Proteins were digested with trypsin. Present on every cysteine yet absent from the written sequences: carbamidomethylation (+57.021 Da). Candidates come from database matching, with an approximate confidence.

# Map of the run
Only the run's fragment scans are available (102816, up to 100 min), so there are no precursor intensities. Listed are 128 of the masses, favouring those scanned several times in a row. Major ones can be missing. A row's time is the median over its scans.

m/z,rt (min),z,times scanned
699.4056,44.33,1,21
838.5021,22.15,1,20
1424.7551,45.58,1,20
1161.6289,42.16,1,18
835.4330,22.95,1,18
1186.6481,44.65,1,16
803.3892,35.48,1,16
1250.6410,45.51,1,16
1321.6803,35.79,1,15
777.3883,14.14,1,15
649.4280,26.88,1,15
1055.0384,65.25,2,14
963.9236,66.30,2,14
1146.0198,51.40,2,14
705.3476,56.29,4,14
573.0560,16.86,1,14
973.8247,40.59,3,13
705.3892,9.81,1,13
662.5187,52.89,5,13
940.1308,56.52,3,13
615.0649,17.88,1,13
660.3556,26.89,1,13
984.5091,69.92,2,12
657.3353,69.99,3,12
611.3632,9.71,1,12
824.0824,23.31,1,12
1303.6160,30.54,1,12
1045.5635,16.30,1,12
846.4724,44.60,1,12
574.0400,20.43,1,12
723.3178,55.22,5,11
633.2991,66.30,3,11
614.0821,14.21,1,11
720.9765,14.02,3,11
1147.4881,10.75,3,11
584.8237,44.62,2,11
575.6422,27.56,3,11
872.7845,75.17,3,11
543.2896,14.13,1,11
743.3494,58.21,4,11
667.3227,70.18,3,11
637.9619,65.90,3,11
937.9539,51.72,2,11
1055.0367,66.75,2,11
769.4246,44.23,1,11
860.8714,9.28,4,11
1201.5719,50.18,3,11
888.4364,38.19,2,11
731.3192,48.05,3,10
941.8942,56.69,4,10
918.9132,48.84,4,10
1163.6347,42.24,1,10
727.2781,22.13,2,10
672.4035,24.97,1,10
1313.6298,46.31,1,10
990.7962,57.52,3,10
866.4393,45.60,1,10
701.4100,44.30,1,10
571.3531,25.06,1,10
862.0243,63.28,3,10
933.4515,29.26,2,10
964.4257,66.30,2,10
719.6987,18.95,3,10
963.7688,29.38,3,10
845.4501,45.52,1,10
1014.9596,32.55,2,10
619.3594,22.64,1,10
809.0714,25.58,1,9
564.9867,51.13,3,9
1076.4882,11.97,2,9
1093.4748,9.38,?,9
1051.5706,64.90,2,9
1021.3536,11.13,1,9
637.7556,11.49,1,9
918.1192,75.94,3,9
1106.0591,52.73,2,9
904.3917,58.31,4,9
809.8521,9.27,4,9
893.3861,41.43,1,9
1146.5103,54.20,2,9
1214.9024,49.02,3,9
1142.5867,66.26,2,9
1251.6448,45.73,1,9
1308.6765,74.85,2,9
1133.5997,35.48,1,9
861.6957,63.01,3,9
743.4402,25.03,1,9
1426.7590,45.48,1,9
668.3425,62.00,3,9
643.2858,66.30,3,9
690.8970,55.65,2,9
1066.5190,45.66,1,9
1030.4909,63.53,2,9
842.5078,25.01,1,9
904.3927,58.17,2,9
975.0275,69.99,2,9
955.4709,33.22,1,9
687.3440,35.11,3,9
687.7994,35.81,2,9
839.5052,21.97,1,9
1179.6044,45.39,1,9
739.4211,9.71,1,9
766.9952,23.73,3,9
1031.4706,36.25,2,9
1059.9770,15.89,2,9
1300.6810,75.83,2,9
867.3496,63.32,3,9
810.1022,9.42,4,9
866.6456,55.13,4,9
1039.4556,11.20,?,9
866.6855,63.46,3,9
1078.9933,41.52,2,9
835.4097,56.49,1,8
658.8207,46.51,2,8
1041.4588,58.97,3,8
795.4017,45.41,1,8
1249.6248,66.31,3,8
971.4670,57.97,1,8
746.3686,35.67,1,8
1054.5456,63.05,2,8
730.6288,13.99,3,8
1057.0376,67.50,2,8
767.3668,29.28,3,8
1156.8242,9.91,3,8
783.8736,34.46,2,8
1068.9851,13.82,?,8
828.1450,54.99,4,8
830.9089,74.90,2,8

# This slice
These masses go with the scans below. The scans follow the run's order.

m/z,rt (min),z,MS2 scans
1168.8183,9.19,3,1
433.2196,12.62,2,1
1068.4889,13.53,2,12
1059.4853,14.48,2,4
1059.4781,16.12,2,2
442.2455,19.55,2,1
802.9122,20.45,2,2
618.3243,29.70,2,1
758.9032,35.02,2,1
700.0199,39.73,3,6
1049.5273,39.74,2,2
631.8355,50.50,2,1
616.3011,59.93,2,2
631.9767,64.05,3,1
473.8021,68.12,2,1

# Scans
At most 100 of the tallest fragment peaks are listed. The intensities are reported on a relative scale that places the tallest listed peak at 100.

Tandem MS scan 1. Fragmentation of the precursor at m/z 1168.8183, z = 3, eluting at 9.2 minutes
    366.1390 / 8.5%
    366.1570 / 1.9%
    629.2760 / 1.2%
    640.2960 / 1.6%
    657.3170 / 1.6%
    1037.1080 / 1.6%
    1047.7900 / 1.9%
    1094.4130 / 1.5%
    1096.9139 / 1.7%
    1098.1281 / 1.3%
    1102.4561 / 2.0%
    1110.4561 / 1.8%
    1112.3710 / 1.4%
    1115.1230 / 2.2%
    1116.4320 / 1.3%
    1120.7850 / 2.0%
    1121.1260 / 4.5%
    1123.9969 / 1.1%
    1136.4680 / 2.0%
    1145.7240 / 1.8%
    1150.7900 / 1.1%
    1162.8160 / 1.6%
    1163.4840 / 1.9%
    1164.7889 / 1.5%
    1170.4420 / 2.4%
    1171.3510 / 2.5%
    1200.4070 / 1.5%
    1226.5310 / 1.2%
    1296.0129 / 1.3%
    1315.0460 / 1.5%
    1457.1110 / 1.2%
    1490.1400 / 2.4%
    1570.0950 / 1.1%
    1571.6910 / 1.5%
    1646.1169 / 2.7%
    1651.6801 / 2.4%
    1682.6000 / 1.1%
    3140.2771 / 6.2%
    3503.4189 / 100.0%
Ion assignments: -
Match: unidentified

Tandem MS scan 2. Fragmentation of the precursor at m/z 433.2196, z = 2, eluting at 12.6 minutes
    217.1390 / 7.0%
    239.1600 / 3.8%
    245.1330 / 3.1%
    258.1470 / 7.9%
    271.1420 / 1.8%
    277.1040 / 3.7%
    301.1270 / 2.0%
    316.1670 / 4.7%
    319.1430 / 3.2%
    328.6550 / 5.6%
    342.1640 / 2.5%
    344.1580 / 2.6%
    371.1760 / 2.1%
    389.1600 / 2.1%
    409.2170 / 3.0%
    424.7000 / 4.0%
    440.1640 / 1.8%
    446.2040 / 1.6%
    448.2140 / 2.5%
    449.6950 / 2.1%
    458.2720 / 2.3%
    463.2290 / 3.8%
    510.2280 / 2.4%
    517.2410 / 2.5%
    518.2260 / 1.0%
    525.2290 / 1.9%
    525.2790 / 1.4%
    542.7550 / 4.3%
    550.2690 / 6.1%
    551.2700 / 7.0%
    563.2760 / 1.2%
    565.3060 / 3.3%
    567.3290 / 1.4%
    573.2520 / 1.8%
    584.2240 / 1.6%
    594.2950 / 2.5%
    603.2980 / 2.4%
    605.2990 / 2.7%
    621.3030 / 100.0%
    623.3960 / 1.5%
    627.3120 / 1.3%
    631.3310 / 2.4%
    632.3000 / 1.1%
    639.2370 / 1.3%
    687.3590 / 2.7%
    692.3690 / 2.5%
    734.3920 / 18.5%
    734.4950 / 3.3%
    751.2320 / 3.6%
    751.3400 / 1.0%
Ion assignments: 463.2290: y_4 | 550.2690: y_5 | 621.3030: y_6 | 734.3920: y_7 | 245.1330: b_2 | 316.1670: b_3 | 258.1470: y_2-NH3 | 446.2040: y_4-NH3 | 603.2980: y_6-H2O | 573.2520: b_6-H2O | 217.1390: a_2 | 424.7000: parent-NH3²⁺
Match: MIASGMQK
Match probability: 98%

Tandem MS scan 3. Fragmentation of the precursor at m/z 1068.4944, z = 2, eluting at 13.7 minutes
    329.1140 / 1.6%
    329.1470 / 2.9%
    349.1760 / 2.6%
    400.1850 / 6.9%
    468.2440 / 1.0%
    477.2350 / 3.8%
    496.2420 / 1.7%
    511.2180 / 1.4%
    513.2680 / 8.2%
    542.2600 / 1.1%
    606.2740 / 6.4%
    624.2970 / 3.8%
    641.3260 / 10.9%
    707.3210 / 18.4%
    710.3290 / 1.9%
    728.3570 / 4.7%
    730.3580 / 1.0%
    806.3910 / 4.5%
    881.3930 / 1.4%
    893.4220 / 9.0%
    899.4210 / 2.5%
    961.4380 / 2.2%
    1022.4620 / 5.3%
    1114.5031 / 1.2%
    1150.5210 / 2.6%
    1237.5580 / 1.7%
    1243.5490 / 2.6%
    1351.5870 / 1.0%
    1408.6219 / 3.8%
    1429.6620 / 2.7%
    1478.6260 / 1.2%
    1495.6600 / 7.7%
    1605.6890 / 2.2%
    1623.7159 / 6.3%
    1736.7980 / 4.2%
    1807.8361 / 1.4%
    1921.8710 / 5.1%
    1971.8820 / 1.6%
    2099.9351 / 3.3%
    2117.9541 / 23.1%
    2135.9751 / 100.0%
Ion assignments: 349.1760: y_3 | 477.2350: y_4 | 606.2740: y_5 | 707.3210: y_6 | 806.3910: y_7 | 893.4220: y_8 | 1022.4620: y_9 | 1150.5210: y_10 | 1237.5580: y_11 | 1351.5870: y_12 | 1408.6219: y_13 | 1495.6600: y_14 | 1623.7159: y_15 | 1736.7980: y_16 | 1807.8361: y_17 | 1921.8710: y_18 | 961.4380: y_18²⁺ | 329.1470: b_3 | 400.1850: b_4 | 513.2680: b_5 | 641.3260: b_6 | 728.3570: b_7 | 899.4210: b_9 | 1114.5031: b_11 | 1243.5490: b_12 | 1429.6620: b_14 | 1478.6260: y_14-NH3 | 1605.6890: y_15-H2O | 496.2420: b_5-NH3 | 624.2970: b_6-NH3 | 1971.8820: b_19-H2O | 2135.9751: parent
Match: VDNALQSGNSQESVTEQDSK
Match probability: 99%

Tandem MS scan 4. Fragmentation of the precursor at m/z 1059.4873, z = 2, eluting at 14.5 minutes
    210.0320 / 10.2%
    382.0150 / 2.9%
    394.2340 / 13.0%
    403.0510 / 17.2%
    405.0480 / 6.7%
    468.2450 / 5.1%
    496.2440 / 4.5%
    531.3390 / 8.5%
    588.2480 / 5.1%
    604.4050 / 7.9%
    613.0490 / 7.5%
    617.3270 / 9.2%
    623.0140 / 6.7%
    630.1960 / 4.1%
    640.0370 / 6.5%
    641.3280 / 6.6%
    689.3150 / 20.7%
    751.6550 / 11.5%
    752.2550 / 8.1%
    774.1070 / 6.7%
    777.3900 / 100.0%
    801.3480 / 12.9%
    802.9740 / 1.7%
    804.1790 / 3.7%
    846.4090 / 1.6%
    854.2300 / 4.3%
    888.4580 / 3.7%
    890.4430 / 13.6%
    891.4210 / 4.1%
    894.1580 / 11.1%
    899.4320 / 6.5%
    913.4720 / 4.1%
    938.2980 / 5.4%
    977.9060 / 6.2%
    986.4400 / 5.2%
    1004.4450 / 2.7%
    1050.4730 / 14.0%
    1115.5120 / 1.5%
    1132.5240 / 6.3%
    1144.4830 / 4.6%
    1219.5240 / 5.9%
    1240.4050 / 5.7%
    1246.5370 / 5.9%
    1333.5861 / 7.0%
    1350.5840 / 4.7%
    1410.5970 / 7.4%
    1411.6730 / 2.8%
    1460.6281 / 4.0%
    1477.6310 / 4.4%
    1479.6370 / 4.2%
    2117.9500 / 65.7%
Ion assignments: -
Match: unidentified

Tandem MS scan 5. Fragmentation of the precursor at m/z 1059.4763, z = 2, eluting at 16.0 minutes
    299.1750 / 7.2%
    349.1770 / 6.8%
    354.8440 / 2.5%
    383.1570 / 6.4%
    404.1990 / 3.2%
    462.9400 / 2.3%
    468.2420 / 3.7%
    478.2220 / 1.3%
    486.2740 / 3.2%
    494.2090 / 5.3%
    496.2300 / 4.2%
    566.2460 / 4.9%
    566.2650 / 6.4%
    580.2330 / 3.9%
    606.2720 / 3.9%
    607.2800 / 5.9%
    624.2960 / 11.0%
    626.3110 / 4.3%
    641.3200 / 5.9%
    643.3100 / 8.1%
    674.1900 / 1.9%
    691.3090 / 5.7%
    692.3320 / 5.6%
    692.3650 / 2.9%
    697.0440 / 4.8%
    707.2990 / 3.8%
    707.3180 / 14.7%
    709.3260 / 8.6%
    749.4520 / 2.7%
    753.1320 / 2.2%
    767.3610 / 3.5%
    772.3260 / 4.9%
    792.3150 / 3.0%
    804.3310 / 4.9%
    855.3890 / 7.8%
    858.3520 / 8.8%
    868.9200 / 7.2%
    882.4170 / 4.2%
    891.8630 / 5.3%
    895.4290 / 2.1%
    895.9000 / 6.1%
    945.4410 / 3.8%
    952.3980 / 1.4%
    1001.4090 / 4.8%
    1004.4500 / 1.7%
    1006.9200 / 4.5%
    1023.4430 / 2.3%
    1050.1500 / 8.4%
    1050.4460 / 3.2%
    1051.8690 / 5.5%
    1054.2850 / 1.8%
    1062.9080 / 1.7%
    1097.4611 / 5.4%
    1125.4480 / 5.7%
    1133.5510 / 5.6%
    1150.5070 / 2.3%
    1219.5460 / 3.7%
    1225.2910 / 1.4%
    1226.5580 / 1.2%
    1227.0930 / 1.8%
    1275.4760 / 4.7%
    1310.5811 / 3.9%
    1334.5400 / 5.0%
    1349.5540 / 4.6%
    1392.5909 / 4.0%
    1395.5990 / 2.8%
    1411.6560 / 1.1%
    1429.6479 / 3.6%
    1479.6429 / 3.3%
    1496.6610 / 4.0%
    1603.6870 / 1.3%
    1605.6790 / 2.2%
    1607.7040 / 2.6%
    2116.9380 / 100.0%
Ion assignments: 349.1770: y_3 | 606.2720: y_5 | 707.3180: y_6 | 1150.5070: y_10 | 1605.6790: y_15 | 895.4290: y_17²⁺ | 641.3200: b_6 | 767.3610: b_8 | 1411.6560: b_14 | 1004.4500: y_9-H2O | 1219.5460: y_11-H2O | 383.1570: b_4-NH3 | 624.2960: b_6-NH3 | 692.3320: b_7-H2O
Match: VDNALQS(-18.01)GNSQESVTEQDSK
Match probability: 20%
Close rivals: VDNALQSGNS(-18.01)QESVTEQDSK (10%)

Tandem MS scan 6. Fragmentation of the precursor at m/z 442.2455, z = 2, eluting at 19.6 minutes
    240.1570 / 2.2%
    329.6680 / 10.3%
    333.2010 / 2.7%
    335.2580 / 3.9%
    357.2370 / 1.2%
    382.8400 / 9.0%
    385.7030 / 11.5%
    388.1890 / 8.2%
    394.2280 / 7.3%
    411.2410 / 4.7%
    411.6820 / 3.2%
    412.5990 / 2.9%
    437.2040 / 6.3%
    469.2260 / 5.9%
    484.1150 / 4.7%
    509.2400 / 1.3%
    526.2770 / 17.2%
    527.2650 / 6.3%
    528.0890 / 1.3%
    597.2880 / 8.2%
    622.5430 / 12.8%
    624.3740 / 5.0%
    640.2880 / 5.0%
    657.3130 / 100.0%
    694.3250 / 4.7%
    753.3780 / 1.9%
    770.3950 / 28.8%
Ion assignments: 411.2410: y_3 | 526.2770: y_4 | 657.3130: y_5 | 770.3950: y_6 | 385.7030: y_6²⁺ | 509.2400: y_4-NH3 | 640.2880: y_5-NH3 | 753.3780: y_6-NH3
Match: LLMDHVR
Match probability: 98%

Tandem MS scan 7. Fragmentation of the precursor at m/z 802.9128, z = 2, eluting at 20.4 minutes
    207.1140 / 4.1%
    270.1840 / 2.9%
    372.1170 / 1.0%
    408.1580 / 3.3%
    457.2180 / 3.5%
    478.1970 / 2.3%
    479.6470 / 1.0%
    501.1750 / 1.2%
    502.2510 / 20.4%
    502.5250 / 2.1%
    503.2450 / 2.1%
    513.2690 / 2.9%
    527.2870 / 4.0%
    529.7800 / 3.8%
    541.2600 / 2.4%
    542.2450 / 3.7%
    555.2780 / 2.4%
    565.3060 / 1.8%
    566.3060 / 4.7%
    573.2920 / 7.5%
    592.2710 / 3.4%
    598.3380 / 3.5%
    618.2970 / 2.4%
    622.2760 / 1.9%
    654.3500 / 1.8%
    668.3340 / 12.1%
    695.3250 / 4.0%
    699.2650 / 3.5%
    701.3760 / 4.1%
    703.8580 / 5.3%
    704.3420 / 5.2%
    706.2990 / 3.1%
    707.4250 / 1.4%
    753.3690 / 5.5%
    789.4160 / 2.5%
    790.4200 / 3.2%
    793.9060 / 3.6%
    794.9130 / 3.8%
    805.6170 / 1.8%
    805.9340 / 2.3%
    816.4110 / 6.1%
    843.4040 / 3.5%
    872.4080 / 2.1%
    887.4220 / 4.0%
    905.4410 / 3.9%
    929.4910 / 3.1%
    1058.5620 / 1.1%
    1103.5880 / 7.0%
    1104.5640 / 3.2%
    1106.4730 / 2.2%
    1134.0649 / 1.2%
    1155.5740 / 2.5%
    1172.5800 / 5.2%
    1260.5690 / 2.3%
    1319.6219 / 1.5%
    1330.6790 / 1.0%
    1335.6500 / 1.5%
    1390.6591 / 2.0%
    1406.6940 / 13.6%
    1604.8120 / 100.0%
Ion assignments: 502.2510: y_4 | 573.2920: y_5 | 701.3760: y_6 | 816.4110: y_7 | 929.4910: y_8 | 1172.5800: y_10 | 1335.6500: y_11 | 668.3340: y_11²⁺ | 1406.6940: y_12 | 753.3690: y_13²⁺ | 270.1840: b_3 | 789.4160: b_7 | 1103.5880: b_10 | 555.2780: y_5-H2O | 1155.5740: y_10-NH3 | 695.3250: y_12-NH3²⁺ | 887.4220: b_8-NH3 | 793.9060: parent-H2O²⁺ | 1604.8120: parent | 478.1970: int AYDQ
Match: VVAYDQIDKAPEEK
Match probability: 99%

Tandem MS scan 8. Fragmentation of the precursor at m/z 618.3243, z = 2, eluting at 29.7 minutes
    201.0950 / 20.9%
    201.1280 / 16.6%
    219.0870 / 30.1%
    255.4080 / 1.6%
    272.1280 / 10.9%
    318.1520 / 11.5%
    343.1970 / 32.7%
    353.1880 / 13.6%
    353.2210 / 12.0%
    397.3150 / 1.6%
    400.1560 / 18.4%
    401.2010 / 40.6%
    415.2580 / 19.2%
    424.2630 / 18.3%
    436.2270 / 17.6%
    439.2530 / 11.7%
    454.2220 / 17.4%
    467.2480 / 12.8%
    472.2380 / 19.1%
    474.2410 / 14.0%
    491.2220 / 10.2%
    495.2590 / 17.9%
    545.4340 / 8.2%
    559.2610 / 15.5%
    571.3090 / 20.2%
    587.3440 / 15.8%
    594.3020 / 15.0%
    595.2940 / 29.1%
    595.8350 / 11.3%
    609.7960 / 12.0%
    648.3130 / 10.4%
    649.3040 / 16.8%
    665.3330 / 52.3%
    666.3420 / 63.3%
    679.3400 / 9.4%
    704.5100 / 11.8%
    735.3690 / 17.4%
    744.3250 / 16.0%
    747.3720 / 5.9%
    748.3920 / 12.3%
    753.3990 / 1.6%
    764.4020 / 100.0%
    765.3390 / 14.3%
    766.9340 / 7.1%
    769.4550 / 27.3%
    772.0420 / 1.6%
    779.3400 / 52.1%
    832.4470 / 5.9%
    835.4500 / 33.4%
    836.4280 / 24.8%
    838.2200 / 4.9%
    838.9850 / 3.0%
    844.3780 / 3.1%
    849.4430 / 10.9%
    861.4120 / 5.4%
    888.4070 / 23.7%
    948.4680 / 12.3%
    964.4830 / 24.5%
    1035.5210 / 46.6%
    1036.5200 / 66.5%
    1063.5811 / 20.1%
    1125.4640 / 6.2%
Ion assignments: 594.3020: y_4 | 665.3330: y_5 | 764.4020: y_6 | 835.4500: y_7 | 964.4830: y_8 | 1035.5210: y_9 | 401.2010: b_4 | 472.2380: b_5 | 571.3090: b_6 | 648.3130: y_5-NH3 | 747.3720: y_6-NH3 | 474.2410: y_8-NH3²⁺ | 454.2220: b_5-H2O | 491.2220: int AQYQ
Match: SLAEAVAQYQR
Match probability: 99%

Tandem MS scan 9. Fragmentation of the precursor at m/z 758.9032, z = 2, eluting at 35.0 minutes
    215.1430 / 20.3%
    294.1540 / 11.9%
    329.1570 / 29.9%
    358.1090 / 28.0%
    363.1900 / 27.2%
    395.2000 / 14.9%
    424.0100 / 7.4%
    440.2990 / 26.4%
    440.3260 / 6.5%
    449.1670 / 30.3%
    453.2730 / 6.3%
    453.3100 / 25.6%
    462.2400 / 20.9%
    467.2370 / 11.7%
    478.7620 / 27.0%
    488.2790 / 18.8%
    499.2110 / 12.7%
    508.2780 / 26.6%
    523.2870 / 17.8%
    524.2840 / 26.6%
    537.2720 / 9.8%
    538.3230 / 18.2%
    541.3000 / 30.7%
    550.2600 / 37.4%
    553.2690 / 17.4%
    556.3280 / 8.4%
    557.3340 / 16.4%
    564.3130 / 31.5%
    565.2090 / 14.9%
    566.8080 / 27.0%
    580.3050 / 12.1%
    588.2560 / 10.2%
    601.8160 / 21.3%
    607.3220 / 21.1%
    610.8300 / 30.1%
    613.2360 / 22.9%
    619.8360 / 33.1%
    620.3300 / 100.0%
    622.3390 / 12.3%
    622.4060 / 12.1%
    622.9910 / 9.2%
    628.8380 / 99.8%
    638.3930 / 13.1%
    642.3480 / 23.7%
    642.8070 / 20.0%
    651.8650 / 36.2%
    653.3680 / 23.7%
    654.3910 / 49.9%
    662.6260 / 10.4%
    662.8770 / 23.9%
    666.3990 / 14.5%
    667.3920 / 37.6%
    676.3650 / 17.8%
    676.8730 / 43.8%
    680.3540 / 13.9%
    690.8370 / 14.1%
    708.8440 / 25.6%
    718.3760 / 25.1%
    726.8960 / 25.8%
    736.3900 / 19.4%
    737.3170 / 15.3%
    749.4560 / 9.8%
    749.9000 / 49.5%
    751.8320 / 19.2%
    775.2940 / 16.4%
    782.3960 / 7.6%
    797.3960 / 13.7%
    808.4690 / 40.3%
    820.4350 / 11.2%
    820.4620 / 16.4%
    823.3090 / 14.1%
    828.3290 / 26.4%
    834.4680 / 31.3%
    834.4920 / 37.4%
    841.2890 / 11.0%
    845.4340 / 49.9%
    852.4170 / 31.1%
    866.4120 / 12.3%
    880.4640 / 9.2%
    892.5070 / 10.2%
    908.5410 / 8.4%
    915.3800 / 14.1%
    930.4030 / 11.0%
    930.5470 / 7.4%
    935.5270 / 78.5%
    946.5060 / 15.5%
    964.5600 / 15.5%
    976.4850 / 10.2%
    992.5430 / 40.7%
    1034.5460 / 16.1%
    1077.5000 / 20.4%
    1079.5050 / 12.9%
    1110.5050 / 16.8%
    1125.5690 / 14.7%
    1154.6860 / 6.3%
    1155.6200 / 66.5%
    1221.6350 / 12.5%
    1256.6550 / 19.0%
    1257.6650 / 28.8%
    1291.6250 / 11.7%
Ion assignments: 1077.5000: y_10 | 440.2990: b_4 | 666.3990: b_6 | 834.4920: b_8 | 935.5270: b_9 | 992.5430: b_10 | 1155.6200: b_11 | 1256.6550: b_12 | 628.8380: b_12²⁺ | 619.8360: b_12-H2O²⁺ | 620.3300: b_12-NH3²⁺ | 676.3650: b_13-H2O²⁺ | 676.8730: b_13-NH3²⁺ | 964.5600: a_10 | 749.9000: parent-H2O²⁺ | 1257.6650: b_12 13C
Match: LVARPEPATGYTLE
Match probability: 99%

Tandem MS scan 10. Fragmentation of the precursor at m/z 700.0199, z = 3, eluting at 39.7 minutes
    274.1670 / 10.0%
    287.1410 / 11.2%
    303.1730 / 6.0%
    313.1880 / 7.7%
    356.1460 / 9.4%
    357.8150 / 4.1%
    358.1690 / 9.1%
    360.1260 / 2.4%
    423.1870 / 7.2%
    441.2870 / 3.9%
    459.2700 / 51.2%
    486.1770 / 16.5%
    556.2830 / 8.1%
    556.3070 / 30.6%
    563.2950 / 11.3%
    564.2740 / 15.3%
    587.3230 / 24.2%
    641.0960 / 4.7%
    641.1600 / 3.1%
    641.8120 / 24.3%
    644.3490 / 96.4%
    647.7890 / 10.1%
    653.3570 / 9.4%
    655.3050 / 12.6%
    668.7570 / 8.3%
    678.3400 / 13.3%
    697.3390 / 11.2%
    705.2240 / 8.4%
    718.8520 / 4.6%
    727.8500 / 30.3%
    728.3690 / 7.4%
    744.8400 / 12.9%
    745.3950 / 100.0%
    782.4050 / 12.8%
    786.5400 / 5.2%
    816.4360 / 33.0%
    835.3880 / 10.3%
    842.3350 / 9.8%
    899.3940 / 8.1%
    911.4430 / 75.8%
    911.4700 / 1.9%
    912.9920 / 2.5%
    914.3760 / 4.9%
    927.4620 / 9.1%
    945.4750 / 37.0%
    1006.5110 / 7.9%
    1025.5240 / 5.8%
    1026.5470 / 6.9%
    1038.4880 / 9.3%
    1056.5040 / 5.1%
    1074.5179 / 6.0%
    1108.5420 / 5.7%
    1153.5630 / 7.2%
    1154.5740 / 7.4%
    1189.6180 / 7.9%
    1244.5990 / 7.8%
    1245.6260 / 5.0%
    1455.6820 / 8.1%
Ion assignments: 303.1730: y_3 | 459.2700: y_5 | 587.3230: y_6 | 644.3490: y_7 | 745.3950: y_8 | 816.4360: y_9 | 945.4750: y_10 | 1074.5179: y_11 | 441.2870: b_4 | 556.3070: b_5 | 653.3570: b_6 | 782.4050: b_7 | 911.4430: b_8 | 1153.5630: b_10 | 641.8120: b_11²⁺ | 727.8500: b_13²⁺ | 728.3690: y_8-NH3 | 927.4620: y_10-H2O | 1056.5040: y_11-H2O | 1006.5110: b_9-H2O | 718.8520: b_13-H2O²⁺ | 313.1880: int AQL | 356.1460: int PEE | 358.1690: int ATGQ | 1154.5740: b_10 13C
Match: KAQLDPEELEEATGQGVGAR
Match probability: 99%

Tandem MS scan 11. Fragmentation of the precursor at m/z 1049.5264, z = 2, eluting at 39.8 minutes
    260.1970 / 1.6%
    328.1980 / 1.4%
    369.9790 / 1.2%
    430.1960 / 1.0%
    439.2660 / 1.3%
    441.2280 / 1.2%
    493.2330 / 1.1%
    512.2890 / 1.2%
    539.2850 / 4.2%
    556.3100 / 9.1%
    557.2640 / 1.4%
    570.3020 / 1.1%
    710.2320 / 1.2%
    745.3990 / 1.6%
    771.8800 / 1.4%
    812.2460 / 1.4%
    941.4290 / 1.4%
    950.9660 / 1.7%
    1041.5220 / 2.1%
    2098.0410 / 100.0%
Ion assignments: 745.3990: y_8 | 771.8800: y_15²⁺ | 328.1980: b_3 | 556.3100: b_5 | 570.3020: y_6-NH3 | 941.4290: y_18-NH3²⁺ | 539.2850: b_5-NH3 | 2098.0410: parent
Match: KAQLDPEELEEATGQGVGAR
Match probability: 60%

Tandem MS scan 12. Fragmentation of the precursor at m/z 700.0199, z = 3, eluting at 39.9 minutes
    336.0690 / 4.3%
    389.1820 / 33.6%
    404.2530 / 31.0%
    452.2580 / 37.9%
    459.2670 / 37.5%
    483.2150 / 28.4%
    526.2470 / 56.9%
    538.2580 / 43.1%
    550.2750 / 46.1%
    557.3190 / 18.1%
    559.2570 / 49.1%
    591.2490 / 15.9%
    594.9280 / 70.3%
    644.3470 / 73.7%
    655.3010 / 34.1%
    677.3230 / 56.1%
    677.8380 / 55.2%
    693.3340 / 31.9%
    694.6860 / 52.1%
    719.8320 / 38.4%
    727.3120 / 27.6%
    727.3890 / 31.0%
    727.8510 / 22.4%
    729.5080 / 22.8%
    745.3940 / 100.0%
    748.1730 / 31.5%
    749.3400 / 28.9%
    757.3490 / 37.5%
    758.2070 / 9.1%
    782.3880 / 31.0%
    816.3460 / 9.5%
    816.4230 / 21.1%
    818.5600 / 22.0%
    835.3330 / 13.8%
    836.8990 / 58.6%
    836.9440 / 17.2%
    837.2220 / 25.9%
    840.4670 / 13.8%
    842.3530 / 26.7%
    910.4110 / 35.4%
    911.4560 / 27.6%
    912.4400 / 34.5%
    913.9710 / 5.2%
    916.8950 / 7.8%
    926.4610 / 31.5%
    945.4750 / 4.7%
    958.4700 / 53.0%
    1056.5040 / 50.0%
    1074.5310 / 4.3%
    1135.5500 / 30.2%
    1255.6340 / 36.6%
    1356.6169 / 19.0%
Same precursor as scan 10 and at about the same time. The peaks in common include that scan's b_8, b_13²⁺, y_5, y_7, y_8, y_9, y_10 and y_11.
Ion assignments: 459.2670: y_5 | 644.3470: y_7 | 745.3940: y_8 | 816.4230: y_9 | 945.4750: y_10 | 1074.5310: y_11 | 911.4560: b_8 | 677.3230: b_12²⁺ | 727.8510: b_13²⁺ | 727.3890: y_8-H2O | 1056.5040: y_11-H2O | 1135.5500: b_10-H2O | 727.3120: int PEELEE
Match: KAQLDPEELEEATGQGVGAR
Match probability: 90%

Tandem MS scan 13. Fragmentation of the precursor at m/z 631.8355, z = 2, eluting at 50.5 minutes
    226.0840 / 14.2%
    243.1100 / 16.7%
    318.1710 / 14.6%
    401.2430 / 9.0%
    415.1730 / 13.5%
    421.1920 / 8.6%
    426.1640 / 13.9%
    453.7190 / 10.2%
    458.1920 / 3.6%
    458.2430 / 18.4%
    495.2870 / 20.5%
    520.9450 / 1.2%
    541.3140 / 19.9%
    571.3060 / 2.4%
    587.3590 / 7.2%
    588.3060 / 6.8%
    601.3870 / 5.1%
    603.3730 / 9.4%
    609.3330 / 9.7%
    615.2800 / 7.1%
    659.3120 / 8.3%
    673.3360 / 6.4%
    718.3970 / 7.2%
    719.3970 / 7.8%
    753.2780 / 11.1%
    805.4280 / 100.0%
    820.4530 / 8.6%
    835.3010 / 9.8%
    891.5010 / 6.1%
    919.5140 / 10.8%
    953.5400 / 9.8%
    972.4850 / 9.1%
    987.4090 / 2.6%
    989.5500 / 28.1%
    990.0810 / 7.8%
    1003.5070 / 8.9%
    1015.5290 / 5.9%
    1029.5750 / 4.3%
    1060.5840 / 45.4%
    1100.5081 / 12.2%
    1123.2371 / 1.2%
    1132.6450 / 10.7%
Ion assignments: 603.3730: y_5 | 718.3970: y_6 | 805.4280: y_7 | 989.5500: y_9 | 495.2870: y_9²⁺ | 1060.5840: y_10 | 458.2430: b_5 | 1015.5290: b_10
Match: MAAALSDLELTK
Match probability: 99%

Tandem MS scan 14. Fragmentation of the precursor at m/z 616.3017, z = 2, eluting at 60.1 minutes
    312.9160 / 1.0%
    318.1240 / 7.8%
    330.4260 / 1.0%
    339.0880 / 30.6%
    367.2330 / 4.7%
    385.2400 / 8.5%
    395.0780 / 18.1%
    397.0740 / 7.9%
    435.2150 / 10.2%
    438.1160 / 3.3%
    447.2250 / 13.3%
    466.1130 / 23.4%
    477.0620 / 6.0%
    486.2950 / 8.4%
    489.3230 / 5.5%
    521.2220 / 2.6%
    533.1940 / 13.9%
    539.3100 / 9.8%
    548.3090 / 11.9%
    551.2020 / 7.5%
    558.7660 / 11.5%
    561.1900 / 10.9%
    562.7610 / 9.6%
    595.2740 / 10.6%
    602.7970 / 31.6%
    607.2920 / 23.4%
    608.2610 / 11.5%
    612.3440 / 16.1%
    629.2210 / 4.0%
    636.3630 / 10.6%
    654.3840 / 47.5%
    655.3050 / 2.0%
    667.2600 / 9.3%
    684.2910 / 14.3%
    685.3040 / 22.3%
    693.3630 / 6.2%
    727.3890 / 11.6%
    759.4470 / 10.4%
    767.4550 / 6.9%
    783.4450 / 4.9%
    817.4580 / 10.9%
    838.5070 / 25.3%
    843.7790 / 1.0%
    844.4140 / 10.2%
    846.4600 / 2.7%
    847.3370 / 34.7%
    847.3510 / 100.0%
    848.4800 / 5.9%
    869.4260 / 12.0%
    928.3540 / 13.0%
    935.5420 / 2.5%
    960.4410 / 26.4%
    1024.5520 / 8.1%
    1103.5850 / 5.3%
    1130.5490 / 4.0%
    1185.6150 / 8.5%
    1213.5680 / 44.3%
Ion assignments: 521.2220: y_3 | 684.2910: y_4 | 847.3510: y_5 | 960.4410: y_6 | 1130.5490: y_8 | 385.2400: b_4 | 548.3090: b_5 | 318.1240: y_2-NH3 | 667.2600: y_4-NH3 | 367.2330: b_4-H2O | 693.3630: b_6-H2O | 607.2920: parent-H2O²⁺
Match: TGLLYYWCR
Match probability: 99%

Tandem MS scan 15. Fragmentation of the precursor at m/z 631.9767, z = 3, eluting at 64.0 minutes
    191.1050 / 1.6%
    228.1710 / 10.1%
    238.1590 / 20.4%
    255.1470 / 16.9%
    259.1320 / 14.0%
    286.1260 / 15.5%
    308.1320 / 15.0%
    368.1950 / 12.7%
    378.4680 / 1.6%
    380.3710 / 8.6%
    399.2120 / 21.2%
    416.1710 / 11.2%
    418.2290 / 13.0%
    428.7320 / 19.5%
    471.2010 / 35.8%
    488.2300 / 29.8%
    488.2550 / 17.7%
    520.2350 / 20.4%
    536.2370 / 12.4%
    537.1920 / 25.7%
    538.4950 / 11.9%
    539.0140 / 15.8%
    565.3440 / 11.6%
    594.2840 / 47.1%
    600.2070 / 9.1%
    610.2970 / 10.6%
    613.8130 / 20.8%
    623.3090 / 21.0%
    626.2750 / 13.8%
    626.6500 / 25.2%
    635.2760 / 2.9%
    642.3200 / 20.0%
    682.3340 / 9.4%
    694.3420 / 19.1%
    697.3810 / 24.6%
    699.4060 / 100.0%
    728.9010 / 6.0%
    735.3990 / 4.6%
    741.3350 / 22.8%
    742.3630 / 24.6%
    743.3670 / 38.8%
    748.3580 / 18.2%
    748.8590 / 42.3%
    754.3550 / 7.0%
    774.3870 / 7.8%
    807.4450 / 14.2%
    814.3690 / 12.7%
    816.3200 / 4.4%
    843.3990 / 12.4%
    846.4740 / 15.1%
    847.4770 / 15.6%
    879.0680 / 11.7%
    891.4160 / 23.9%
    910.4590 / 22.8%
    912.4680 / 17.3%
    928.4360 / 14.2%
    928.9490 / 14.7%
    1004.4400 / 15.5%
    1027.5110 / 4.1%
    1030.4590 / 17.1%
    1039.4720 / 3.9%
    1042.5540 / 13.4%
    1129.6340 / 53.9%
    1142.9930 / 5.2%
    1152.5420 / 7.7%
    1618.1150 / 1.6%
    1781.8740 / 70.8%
Ion assignments: 742.3630: y_6 | 912.4680: y_8 | 1027.5110: y_9 | 748.3580: y_13²⁺ | 399.2120: b_4 | 682.3340: b_6 | 1039.4720: b_10 | 1152.5420: b_11 | 255.1470: y_2-NH3
Match: LPGMPWGQDGLFEGHPR
Match probability: 90%

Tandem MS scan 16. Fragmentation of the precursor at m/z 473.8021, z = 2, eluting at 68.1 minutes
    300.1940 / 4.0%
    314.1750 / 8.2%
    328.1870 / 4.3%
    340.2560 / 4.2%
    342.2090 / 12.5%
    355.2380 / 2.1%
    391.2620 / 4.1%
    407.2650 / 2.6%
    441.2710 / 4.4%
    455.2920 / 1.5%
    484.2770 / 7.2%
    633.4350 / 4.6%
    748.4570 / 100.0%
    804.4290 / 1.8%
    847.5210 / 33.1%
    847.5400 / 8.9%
Ion assignments: 407.2650: y_3 | 633.4350: y_5 | 748.4570: y_6 | 847.5210: y_7 | 314.1750: b_3 | 328.1870: int VDL | 441.2710: int VDLL
Match: VVDLLIFK
Match probability: 99%

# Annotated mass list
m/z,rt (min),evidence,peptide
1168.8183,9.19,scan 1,no label
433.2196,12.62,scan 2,MIASGMQK
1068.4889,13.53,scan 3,VDNALQSGNSQESVTEQDSK
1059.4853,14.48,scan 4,no label
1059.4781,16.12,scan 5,VDNALQS(-18.01)GNSQESVTEQDSK (only a guess)
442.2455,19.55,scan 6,LLMDHVR
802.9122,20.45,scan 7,VVAYDQIDKAPEEK
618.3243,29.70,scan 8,SLAEAVAQYQR
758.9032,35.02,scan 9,LVARPEPATGYTLE
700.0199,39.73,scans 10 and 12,KAQLDPEELEEATGQGVGAR
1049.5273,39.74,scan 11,KAQLDPEELEEATGQGVGAR (uncertain)
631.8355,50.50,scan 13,MAAALSDLELTK
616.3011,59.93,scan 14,TGLLYYWCR
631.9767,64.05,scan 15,LPGMPWGQDGLFEGHPR
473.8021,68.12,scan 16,VVDLLIFK